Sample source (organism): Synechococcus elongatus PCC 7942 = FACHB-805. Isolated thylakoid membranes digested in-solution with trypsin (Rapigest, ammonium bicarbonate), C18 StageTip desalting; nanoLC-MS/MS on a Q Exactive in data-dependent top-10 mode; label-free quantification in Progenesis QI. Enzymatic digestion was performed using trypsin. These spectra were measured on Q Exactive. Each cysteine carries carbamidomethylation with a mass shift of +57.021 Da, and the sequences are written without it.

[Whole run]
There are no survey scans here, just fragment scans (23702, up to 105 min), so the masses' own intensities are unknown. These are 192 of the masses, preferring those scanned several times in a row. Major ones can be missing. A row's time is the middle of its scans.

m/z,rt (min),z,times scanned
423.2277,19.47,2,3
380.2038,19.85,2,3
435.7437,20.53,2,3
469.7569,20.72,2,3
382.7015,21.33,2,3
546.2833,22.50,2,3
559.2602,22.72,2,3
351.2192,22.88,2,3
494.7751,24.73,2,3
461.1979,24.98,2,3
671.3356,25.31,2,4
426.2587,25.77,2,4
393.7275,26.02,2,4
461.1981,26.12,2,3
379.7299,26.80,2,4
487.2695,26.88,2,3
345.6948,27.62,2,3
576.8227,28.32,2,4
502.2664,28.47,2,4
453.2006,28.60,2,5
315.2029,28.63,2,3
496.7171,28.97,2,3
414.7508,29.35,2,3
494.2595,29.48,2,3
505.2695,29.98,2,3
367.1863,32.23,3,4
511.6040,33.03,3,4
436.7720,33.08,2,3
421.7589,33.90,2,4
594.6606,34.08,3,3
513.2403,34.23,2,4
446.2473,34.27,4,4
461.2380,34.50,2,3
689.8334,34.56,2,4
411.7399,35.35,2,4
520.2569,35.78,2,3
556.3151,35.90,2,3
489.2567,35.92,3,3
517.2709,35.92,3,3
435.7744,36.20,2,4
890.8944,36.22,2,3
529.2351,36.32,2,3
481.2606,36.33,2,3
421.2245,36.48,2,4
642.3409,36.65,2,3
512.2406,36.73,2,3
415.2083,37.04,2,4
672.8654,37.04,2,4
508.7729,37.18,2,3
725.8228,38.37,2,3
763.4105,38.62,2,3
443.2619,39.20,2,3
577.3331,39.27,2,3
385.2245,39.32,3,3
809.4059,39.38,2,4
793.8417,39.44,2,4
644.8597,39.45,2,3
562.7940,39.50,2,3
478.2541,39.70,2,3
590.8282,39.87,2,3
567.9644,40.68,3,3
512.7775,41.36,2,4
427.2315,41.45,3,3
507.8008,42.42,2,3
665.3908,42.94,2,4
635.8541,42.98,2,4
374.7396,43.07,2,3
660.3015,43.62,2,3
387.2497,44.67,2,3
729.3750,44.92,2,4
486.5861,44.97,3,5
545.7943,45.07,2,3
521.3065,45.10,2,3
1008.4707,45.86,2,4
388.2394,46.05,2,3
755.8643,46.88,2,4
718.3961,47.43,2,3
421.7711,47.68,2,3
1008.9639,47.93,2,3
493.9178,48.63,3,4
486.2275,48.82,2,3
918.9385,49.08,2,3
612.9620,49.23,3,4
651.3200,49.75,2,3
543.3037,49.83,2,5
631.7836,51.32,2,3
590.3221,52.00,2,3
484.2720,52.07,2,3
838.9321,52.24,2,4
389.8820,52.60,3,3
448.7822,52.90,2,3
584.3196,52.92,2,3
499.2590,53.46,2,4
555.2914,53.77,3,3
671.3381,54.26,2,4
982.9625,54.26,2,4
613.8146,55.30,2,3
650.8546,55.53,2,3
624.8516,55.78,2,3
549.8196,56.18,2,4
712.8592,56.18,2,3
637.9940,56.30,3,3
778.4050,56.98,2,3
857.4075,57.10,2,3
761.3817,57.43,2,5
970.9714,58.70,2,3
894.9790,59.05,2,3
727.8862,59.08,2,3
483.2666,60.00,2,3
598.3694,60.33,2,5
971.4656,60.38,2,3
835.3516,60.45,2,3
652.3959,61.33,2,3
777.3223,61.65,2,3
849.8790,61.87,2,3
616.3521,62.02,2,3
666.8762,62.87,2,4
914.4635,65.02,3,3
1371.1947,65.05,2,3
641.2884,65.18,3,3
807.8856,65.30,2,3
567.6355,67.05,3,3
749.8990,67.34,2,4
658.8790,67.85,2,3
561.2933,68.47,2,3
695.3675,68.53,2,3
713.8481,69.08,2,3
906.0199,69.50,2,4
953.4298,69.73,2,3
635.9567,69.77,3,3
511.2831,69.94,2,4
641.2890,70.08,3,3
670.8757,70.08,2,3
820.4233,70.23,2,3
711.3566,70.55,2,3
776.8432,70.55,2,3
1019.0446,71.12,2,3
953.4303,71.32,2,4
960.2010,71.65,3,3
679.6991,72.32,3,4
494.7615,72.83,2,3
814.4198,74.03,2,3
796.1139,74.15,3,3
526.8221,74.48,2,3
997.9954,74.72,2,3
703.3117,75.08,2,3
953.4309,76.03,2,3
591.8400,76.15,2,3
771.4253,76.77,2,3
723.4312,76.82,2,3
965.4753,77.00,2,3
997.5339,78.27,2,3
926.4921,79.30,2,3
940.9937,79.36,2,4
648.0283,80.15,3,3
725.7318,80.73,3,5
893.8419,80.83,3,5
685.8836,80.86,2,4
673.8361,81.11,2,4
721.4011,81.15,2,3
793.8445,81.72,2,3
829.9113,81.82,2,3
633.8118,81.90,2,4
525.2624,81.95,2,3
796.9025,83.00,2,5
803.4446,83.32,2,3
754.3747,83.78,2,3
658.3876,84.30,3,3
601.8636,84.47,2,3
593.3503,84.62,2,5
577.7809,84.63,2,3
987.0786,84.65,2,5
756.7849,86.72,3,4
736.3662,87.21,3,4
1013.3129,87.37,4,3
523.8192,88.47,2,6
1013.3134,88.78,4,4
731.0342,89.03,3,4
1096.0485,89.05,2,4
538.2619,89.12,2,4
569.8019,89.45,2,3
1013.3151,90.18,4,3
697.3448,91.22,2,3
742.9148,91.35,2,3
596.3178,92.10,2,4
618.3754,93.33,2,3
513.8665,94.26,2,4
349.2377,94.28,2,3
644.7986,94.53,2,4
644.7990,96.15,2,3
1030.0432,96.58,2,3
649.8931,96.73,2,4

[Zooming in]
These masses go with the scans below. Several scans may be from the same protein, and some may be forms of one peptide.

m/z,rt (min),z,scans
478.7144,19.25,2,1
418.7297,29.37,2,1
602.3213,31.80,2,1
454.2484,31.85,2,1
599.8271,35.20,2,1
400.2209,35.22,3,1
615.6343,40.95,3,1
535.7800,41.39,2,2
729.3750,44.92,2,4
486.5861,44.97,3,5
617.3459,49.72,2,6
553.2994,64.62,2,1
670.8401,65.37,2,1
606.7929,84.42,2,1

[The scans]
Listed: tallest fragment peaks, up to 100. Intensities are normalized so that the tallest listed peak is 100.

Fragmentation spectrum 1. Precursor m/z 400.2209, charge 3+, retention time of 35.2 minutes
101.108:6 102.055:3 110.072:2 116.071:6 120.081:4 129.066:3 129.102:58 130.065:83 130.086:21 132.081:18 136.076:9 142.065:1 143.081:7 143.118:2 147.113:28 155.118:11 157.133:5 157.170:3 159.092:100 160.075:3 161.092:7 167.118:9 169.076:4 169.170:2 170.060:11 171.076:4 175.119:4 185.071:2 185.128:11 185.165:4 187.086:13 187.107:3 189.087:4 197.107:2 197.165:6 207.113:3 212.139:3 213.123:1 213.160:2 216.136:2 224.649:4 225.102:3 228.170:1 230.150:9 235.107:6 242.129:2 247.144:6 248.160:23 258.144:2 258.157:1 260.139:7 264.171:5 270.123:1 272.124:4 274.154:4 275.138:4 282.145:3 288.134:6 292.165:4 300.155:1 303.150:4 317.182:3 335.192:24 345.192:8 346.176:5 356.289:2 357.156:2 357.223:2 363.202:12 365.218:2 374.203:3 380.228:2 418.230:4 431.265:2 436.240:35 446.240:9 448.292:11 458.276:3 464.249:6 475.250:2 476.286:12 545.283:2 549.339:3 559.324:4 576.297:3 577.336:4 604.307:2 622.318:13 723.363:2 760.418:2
Peak labels:
101.108: a1
116.071: y2-NH3^2
129.102: y1-H2O
130.086: y1-NH3
136.076: imm Y
147.113: y1
157.133: int. AI-CO
161.092: int. TS-CO
171.076: int. TS-H2O
185.128: int. AI
189.087: int. TS
207.113: int. YA-CO
230.150: y2-H2O
235.107: int. YA
248.160: y2
260.139: int. TW-CO
264.171: a2
270.123: int. TW-H2O
274.154: b2-H2O
275.138: b2-NH3
288.134: int. TW
292.165: b2
303.150: y5-NH3^2
317.182: y3-H2O
335.192: y3
345.192: b3-H2O
346.176: b3-NH3
363.202: b3
418.230: y4-H2O
436.240: y4
448.292: a4
458.276: b4-H2O
476.286: b4
549.339: a5
559.324: b5-H2O
577.336: b5
604.307: y5-H2O
622.318: y5
723.363: y6
Putative IDs:
- KYAITWTSTK (confidence 99%)
Source protein: Photosystem I reaction center subunit II (psaD, P23076)

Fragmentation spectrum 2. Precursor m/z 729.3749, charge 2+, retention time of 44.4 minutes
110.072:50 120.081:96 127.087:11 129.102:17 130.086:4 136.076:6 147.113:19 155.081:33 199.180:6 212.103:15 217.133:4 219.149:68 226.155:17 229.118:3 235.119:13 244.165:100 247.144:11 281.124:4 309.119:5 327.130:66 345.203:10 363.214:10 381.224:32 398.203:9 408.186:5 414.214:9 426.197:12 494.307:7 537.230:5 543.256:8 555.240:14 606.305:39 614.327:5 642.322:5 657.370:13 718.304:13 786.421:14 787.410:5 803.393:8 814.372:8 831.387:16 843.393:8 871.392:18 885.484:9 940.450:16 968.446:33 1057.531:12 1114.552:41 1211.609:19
Peak labels:
110.072: imm H
120.081: imm F
127.087: int. PG-CO
129.102: y1-H2O
130.086: y1-NH3
136.076: imm Y
147.113: y1
155.081: int. PG
212.103: int. PGG
219.149: a2
226.155: y2-H2O
229.118: int. VE
235.119: int. HP
244.165: y2
247.144: b2
327.130: int. PGGD
363.214: y3-H2O
381.224: y3
414.214: int. YLH
426.197: int. PGGDV
494.307: y4
543.256: int. EYLH
555.240: int. PGGDVE
606.305: y11^2
657.370: y5
786.421: y6
885.484: y7
1057.531: y9
1114.552: y10
1211.609: y11
Putative IDs:
- VFPGGDVEYLHPK (confidence 99%)
Source protein: a variant or close relative of Photosystem I reaction center subunit II (psaD, P23076)

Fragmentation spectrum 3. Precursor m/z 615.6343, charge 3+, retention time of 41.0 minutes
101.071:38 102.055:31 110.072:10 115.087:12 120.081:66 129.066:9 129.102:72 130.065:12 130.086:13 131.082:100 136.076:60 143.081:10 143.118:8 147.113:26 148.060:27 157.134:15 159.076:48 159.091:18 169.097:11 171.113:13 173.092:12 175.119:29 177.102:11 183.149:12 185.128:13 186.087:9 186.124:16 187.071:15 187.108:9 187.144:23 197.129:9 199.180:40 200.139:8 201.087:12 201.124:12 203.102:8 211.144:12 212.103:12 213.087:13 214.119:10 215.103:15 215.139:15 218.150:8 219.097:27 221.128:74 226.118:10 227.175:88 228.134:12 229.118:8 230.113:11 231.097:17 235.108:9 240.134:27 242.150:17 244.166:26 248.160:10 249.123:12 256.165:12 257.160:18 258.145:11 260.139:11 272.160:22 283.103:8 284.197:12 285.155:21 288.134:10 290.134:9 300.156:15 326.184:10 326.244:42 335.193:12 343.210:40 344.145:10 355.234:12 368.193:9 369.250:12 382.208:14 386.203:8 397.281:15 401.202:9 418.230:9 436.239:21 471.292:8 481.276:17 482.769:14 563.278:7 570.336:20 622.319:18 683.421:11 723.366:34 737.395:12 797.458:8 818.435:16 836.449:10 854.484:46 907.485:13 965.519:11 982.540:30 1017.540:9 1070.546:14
Relative to scan 1, the neutral mass is about 646.24 Da heavier. Shared peaks include scan 1's y1, y2, y3, y4, y5 and y6.
Peak labels:
102.055: imm E
129.102: y1-H2O
130.086: y1-NH3
131.082: a2
136.076: imm Y
147.113: y1
159.076: b2
159.091: imm W
248.160: y2
290.134: int. TST
335.193: y3
418.230: y4-H2O
436.239: y4
622.319: y5
723.366: y6
818.435: y7-H2O
836.449: y7
907.485: y8
1070.546: y9
Putative IDs:
- SAETEEKYAITWTSTK (confidence 99%)
Source protein: Photosystem I reaction center subunit II (psaD, P23076)

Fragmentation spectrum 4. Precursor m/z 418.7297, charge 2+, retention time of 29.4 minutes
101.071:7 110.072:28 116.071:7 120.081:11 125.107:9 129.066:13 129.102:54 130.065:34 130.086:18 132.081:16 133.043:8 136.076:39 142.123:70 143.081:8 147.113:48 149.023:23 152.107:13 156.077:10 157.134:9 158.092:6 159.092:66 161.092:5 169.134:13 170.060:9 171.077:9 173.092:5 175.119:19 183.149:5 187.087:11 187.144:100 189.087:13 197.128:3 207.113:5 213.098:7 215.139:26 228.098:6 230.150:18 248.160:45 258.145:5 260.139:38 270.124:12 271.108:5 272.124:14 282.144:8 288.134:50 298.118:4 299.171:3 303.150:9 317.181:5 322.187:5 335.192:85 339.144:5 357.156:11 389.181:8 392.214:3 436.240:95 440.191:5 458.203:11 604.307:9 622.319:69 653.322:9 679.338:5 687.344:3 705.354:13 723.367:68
Against scan 1, the neutral mass is about 362.20 Da lighter. The peaks in common include scan 1's y1, y2, y3, y4, y5 and y6. Shifted by that mass: scan 1's b5 to 215.139 (b2 here).
Peak labels:
129.102: y1-H2O
130.086: y1-NH3
147.113: y1
159.092: imm W
161.092: int. TS-CO
171.077: int. TS-H2O
187.144: a2
189.087: int. TS
197.128: b2-H2O
215.139: b2
230.150: y2-H2O
248.160: y2
260.139: int. TW-CO
270.124: int. TW-H2O
288.134: int. TW
303.150: y5-NH3^2
317.181: y3-H2O
335.192: y3
389.181: int. TWT
436.240: y4
604.307: y5-H2O
622.319: y5
705.354: y6-H2O
723.367: y6
Putative IDs:
- ITWTSTK (confidence 99%)
Source protein: Photosystem I reaction center subunit II (psaD, P23076)

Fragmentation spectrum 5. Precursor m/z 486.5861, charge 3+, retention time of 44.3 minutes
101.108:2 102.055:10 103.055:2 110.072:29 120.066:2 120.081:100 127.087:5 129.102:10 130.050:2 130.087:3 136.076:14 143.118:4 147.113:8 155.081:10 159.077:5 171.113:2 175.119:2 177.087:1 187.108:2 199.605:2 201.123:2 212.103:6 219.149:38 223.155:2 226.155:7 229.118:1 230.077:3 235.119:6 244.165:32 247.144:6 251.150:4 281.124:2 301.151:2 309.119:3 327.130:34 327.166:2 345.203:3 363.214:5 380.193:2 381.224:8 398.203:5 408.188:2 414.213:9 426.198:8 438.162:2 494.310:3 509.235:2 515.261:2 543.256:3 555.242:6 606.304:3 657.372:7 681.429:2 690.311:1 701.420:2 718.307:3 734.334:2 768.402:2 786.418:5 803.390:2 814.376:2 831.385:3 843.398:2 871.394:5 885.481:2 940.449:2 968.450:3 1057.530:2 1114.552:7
Same neutral mass as scan 2, in a different charge state and at about the same time. Shared peaks include scan 2's y3, y4, y5, y6, y7, y9, y10 and y11^2.
Peak labels:
101.108: imm K
102.055: imm E
110.072: imm H
120.081: imm F
127.087: int. PG-CO
129.102: y1-H2O
130.087: y1-NH3
136.076: imm Y
147.113: y1
155.081: int. PG
201.123: int. VE-CO
212.103: int. PGG
219.149: a2
223.155: int. LH-CO
226.155: y2-H2O
229.118: int. VE
230.077: int. GGD
235.119: int. HP
244.165: y2
247.144: b2
251.150: int. LH
327.130: int. PGGD
363.214: y3-H2O
381.224: y3
414.213: int. YLH
426.198: int. PGGDV
494.310: y4
543.256: int. EYLH
555.242: int. PGGDVE
606.304: y11^2
657.372: y5
768.402: y6-H2O
786.418: y6
885.481: y7
1057.530: y9
1114.552: y10
Putative IDs:
- VFPGGDVEYLHPK (confidence 99%)
Source protein: a variant or close relative of Photosystem I reaction center subunit II (psaD, P23076)

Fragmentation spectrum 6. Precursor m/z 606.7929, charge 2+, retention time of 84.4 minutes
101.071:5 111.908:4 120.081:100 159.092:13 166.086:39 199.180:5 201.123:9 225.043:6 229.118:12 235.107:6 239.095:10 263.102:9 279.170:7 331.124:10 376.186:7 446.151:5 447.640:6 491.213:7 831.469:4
Peak labels:
101.071: imm Q
120.081: imm F
166.086: y1
201.123: int. DL-CO
229.118: int. DL
235.107: a2
263.102: b2
279.170: y2
331.124: int. DSQ
376.186: b3
446.151: int. DSQD
491.213: b4
Putative IDs:
- FDLDSQDLLF (confidence 99%)
Source protein: DNA-directed RNA polymerase subunit omega (rpoZ, Q31MH9)

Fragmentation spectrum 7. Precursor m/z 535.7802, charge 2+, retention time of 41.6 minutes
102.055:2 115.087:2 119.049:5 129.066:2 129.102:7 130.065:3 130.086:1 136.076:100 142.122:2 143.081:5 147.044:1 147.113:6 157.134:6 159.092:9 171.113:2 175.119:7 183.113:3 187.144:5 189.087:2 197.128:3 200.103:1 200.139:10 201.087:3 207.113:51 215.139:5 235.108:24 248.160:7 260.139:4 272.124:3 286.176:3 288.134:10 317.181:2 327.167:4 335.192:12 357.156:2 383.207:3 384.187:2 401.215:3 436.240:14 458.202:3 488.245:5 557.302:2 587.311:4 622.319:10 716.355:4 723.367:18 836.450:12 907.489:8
Relative to scan 1, the neutral mass is about 128.10 Da lighter. Recurring here: scan 1's y1, y2, y3, y4, y5 and y6. Shifted by that mass: scan 1's b3 to 235.108 (b2 here).
Peak labels:
129.102: y1-H2O
130.086: y1-NH3
136.076: imm Y
147.113: y1
159.092: imm W
187.144: int. IT-CO
189.087: int. TS
197.128: int. IT-H2O
207.113: a2
215.139: int. IT
235.108: b2
248.160: y2
260.139: int. TW-CO
286.176: int. AIT
288.134: int. TW
317.181: y3-H2O
335.192: y3
383.207: int. ITW-H2O
401.215: int. ITW
436.240: y4
622.319: y5
723.367: y6
836.450: y7
907.489: y8
Putative IDs:
- YAITWTSTK (confidence 99%)
Source protein: Photosystem I reaction center subunit II (psaD, P23076)

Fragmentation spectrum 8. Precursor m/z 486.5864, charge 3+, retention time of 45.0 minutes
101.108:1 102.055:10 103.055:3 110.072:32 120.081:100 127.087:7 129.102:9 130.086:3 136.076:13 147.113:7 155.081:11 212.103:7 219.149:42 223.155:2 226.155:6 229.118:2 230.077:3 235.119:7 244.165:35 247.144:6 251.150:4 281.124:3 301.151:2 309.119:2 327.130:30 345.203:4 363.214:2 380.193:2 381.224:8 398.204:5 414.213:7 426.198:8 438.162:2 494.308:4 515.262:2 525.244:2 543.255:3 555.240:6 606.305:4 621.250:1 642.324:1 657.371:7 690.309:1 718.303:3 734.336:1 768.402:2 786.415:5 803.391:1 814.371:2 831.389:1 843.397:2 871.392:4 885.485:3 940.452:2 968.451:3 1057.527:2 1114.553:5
Same precursor as scan 5. The peaks in common include that scan's y3, y4, y5, y6, y7, y9, y10 and y11^2.
Peak labels:
101.108: imm K
102.055: imm E
110.072: imm H
120.081: imm F
127.087: int. PG-CO
129.102: y1-H2O
130.086: y1-NH3
136.076: imm Y
147.113: y1
155.081: int. PG
212.103: int. PGG
219.149: a2
223.155: int. LH-CO
226.155: y2-H2O
229.118: int. VE
230.077: int. GGD
235.119: int. HP
244.165: y2
247.144: b2
251.150: int. LH
327.130: int. PGGD
363.214: y3-H2O
381.224: y3
414.213: int. YLH
426.198: int. PGGDV
494.308: y4
543.255: int. EYLH
555.240: int. PGGDVE
606.305: y11^2
657.371: y5
768.402: y6-H2O
786.415: y6
885.485: y7
1057.527: y9
1114.553: y10
Putative IDs:
- VFPGGDVEYLHPK (confidence 99%)
Source protein: a variant or close relative of Photosystem I reaction center subunit II (psaD, P23076)

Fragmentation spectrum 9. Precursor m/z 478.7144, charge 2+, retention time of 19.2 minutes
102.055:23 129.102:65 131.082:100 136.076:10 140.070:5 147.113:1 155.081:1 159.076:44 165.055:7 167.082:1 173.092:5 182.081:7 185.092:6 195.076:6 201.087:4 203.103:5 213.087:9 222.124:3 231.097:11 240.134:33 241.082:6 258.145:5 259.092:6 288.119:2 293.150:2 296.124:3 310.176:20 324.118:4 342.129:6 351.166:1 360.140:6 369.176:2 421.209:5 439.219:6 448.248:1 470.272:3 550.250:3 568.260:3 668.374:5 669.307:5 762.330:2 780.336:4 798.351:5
Peak labels:
102.055: imm E
131.082: a2
136.076: imm Y
159.076: b2
173.092: int. AE-CO
182.081: y1
201.087: int. AE
203.103: int. ET-CO
213.087: int. ET-H2O
231.097: int. ET
240.134: int. EK-H2O
241.082: int. EE-H2O
258.145: int. EK
259.092: int. EE
288.119: b3
293.150: y2-NH3
310.176: y2
342.129: int. ETE-H2O
360.140: int. ETE
421.209: y3-H2O
439.219: y3
550.250: y4-H2O
568.260: y4
669.307: y5
780.336: y6-H2O
798.351: y6
Putative IDs:
- SAETEEKY (confidence 99%)
Source protein: Photosystem I reaction center subunit II (psaD, P23076)

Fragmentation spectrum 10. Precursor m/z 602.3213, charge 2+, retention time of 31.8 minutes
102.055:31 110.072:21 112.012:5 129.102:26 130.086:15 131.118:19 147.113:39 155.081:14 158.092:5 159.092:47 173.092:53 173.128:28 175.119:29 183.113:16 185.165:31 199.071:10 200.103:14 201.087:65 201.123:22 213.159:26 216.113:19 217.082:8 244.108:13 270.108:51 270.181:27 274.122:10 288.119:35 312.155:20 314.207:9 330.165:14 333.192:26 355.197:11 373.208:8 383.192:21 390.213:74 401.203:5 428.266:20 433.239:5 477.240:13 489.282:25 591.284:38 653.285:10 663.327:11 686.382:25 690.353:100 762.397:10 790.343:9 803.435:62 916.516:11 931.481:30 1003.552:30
Peak labels:
102.055: imm E
158.092: y1-NH3
173.092: a2
175.119: y1
185.165: int. IV-CO
199.071: int. ES-H2O
201.087: b2
213.159: int. IV
217.082: int. ES
270.108: b3-H2O
288.119: b3
314.207: int. SLI
373.208: a4
383.192: b4-H2O
390.213: y3
401.203: b4
477.240: y4
591.284: y5
690.353: y6
803.435: y7
916.516: y8
1003.552: y9
Putative IDs:
- AESLIVNSTNR (confidence 99%)
Source protein: DNA-directed RNA polymerase subunit omega (rpoZ, Q31MH9)
Likely co-fragmented peptide: LSEIVETTQGK/2 at m/z 602.83, with y1 147.113, b2 201.123, b3 330.165, y4 433.239, y6 663.327, y7 762.397

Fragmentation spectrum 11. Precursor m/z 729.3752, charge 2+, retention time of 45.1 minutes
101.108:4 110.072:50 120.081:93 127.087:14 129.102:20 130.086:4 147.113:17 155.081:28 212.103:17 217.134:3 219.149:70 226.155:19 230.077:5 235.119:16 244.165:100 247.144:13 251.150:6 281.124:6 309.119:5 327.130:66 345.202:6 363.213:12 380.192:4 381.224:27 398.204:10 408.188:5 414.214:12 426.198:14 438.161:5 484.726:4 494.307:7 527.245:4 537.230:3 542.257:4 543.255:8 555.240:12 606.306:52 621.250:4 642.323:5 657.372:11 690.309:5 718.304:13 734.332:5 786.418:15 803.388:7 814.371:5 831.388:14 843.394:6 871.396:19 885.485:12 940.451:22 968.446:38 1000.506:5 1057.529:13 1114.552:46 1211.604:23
The same precursor as scan 2. Recurring here: that scan's y4, y5, y6, y7, y9, y10, y11 and y11^2.
Peak labels:
101.108: imm K
110.072: imm H
120.081: imm F
127.087: int. PG-CO
129.102: y1-H2O
130.086: y1-NH3
147.113: y1
155.081: int. PG
212.103: int. PGG
219.149: a2
226.155: y2-H2O
230.077: int. GGD
235.119: int. HP
244.165: y2
247.144: b2
251.150: int. LH
327.130: int. PGGD
363.213: y3-H2O
381.224: y3
414.214: int. YLH
426.198: int. PGGDV
494.307: y4
543.255: int. EYLH
555.240: int. PGGDVE
606.306: y11^2
657.372: y5
786.418: y6
885.485: y7
1000.506: y8
1057.529: y9
1114.552: y10
1211.604: y11
Putative IDs:
- VFPGGDVEYLHPK (confidence 99%)
Source protein: a variant or close relative of Photosystem I reaction center subunit II (psaD, P23076)

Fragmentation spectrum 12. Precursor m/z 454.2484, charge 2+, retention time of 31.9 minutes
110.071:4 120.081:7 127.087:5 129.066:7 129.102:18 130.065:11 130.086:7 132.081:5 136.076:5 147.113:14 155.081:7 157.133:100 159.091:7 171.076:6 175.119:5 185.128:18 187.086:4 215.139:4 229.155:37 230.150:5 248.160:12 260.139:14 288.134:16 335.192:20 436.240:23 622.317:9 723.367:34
Against scan 4, the neutral mass is about 71.04 Da heavier. The peaks in common include that scan's y1, y2, y3, y4, y5 and y6.
Peak labels:
129.102: y1-H2O
130.086: y1-NH3
147.113: y1
157.133: a2
159.091: imm W
185.128: b2
215.139: int. IT
230.150: y2-H2O
248.160: y2
260.139: int. TW-CO
288.134: int. TW
335.192: y3
436.240: y4
622.317: y5
723.367: y6
Putative IDs:
- AITWTSTK (confidence 99%)
Source protein: Photosystem I reaction center subunit II (psaD, P23076)

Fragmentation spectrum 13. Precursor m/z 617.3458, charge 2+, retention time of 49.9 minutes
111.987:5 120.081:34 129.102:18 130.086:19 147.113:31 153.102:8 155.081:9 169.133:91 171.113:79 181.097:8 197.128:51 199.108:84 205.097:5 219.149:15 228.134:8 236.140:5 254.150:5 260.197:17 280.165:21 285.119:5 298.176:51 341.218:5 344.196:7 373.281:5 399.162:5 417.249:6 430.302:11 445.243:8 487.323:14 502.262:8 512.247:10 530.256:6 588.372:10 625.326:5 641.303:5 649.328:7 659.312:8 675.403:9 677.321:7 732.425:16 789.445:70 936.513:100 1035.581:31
Peak labels:
120.081: imm F
129.102: y1-H2O
130.086: y1-NH3
147.113: y1
169.133: int. PV-CO
171.113: a2
181.097: b2-H2O
197.128: int. PV
199.108: b2
205.097: int. FG
228.134: int. GGL
260.197: y2
280.165: b3-H2O
298.176: b3
341.218: int. GGLL
344.196: int. PVF
373.281: y3
417.249: a4
430.302: y4
445.243: b4
487.323: y5
502.262: b5
588.372: y6
675.403: y7
732.425: y8
789.445: y9
936.513: y10
1035.581: y11
Putative IDs:
- TPVFGGSTGGLLK (confidence 99%)
Source protein: Photosystem I reaction center subunit II (psaD, P23076)

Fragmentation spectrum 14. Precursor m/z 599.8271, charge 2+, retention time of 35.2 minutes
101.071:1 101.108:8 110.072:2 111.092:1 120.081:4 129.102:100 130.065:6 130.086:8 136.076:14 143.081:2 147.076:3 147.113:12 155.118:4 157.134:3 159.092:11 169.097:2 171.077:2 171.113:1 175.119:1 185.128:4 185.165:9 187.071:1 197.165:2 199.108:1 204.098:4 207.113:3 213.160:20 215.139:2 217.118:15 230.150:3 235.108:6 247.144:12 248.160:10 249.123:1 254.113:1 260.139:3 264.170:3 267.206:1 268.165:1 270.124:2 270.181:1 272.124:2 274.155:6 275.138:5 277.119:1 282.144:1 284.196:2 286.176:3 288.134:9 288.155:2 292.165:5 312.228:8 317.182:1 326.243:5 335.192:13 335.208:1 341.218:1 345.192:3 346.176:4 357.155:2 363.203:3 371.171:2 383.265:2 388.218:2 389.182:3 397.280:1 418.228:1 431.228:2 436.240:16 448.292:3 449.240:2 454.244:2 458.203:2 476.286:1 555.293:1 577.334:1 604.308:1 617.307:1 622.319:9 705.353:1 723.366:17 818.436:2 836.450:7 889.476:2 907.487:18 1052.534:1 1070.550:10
The same neutral mass as scan 1, in a different charge state and at about the same time. Recurring here: scan 1's b4, b5, y1, y2, y3, y4, y5 and y6.
Peak labels:
101.108: a1
129.102: y1-H2O
130.086: y1-NH3
136.076: imm Y
147.113: y1
157.134: int. AI-CO
159.092: imm W
185.128: int. AI
207.113: int. YA-CO
215.139: int. IT
230.150: y2-H2O
235.108: int. YA
248.160: y2
260.139: int. TW-CO
264.170: a2
268.165: int. AIT-H2O
270.124: int. TW-H2O
274.155: b2-H2O
275.138: b2-NH3
286.176: int. AIT
288.134: int. TW
292.165: b2
317.182: y3-H2O
335.192: y3
335.208: a3
345.192: b3-H2O
346.176: b3-NH3
363.203: b3
371.171: int. TWT-H2O
389.182: int. TWT
418.228: y4-H2O
436.240: y4
448.292: a4
449.240: int. YAIT
454.244: y8^2
476.286: b4
577.334: b5
604.308: y5-H2O
622.319: y5
705.353: y6-H2O
723.366: y6
818.436: y7-H2O
836.450: y7
889.476: y8-H2O
907.487: y8
1052.534: b9
1070.550: y9
Putative IDs:
- KYAITWTSTK (confidence 99%)
Source protein: Photosystem I reaction center subunit II (psaD, P23076)

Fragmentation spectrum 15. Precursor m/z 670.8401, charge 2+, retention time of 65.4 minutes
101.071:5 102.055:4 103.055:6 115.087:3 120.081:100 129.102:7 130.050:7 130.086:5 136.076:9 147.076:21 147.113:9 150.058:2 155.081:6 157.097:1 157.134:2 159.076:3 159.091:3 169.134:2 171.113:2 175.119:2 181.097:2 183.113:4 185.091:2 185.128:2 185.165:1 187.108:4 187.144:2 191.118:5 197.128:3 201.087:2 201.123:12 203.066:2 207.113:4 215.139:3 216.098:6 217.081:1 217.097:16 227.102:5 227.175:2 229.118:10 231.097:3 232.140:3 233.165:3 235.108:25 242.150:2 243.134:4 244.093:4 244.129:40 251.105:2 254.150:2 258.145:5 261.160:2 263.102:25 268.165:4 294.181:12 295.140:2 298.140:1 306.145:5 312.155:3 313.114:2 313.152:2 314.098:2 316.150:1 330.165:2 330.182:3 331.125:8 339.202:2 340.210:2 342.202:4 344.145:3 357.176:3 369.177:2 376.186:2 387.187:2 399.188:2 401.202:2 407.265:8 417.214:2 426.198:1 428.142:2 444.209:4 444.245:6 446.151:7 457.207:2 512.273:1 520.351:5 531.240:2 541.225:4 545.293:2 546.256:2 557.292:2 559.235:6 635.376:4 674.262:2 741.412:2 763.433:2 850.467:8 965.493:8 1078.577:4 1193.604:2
Against scan 6, this peptide measures about 128.09 Da heavier. Recurring here: that scan's b2 and b3. Moved by the same mass: scan 6's y1 to 294.181 (y2 here), y2 to 407.265 (y3 here).
Peak labels:
101.071: imm Q
120.081: imm F
129.102: y1-H2O
130.086: y1-NH3
147.113: y1
235.108: a2
263.102: b2
294.181: y2
298.140: int. LDS-H2O
313.114: int. DSQ-H2O
316.150: int. LDS
331.125: int. DSQ
342.202: int. DLL
344.145: int. DLD
357.176: int. QDL
376.186: b3
407.265: y3
444.209: int. LDSQ
446.151: int. DSQD
520.351: y4
635.376: y5
763.433: y6
850.467: y7
965.493: y8
1078.577: y9
1193.604: y10
Putative IDs:
- FDLDSQDLLFK (confidence 99%)
Source protein: DNA-directed RNA polymerase subunit omega (rpoZ, Q31MH9)

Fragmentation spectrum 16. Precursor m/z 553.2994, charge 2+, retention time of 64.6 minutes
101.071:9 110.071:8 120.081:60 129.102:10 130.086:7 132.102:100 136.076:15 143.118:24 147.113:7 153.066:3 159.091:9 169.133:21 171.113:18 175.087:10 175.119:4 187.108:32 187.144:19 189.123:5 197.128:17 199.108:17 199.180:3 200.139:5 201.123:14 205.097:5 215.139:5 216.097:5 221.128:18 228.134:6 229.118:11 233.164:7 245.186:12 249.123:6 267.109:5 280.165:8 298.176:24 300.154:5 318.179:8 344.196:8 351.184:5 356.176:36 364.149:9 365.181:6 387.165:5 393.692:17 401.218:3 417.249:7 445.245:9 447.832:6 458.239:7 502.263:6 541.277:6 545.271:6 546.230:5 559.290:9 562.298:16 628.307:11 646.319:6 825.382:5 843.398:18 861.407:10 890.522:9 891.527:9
Against scan 13, the neutral mass is about 128.09 Da lighter. The peaks in common include scan 13's b2, b3, b4 and b5. Shifted by that mass: scan 13's y2 to 132.102 (y1 here), y3 to 245.186 (y2 here).
Peak labels:
120.081: imm F
132.102: y1
169.133: int. PV-CO
171.113: a2
197.128: int. PV
199.108: b2
205.097: int. FG
216.097: int. TGG
228.134: int. GGL
245.186: y2
280.165: b3-H2O
298.176: b3
344.196: int. PVF
401.218: int. PVFG
417.249: a4
445.245: b4
458.239: int. PVFGG
502.263: b5
541.277: b6-H2O
545.271: int. PVFGGS
559.290: b6
628.307: b7-H2O
646.319: b7
843.398: b10-H2O
861.407: b10
Putative IDs:
- TPVFGGSTGGLL (confidence 99%)
Source protein: Photosystem I reaction center subunit II (psaD, P23076)

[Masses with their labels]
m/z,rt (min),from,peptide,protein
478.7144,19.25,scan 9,SAETEEKY,psaD
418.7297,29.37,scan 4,ITWTSTK,psaD
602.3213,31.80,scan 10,AESLIVNSTNR,rpoZ
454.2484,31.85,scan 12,AITWTSTK,psaD
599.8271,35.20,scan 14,KYAITWTSTK,psaD
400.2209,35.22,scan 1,KYAITWTSTK,psaD
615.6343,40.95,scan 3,SAETEEKYAITWTSTK,psaD
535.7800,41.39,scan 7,YAITWTSTK,psaD
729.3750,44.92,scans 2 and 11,VFPGGDVEYLHPK,a variant or close relative of psaD
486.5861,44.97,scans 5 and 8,VFPGGDVEYLHPK,a variant or close relative of psaD
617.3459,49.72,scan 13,TPVFGGSTGGLLK,psaD
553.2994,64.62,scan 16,TPVFGGSTGGLL,psaD
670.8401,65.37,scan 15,FDLDSQDLLFK,rpoZ
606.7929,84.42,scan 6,FDLDSQDLLF,rpoZ

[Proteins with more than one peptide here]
- Scans 1, 2, 3, 4, 5, 7, 8, 9, 11, 12, 13, 14 and 16: 9 peptides of Photosystem I reaction center subunit II (psaD, P23076) or of its close relatives.
- Scans 6, 10 and 15: 3 peptides of DNA-directed RNA polymerase subunit omega (rpoZ, Q31MH9). These scans cover residues 5-26 of its 76 residues.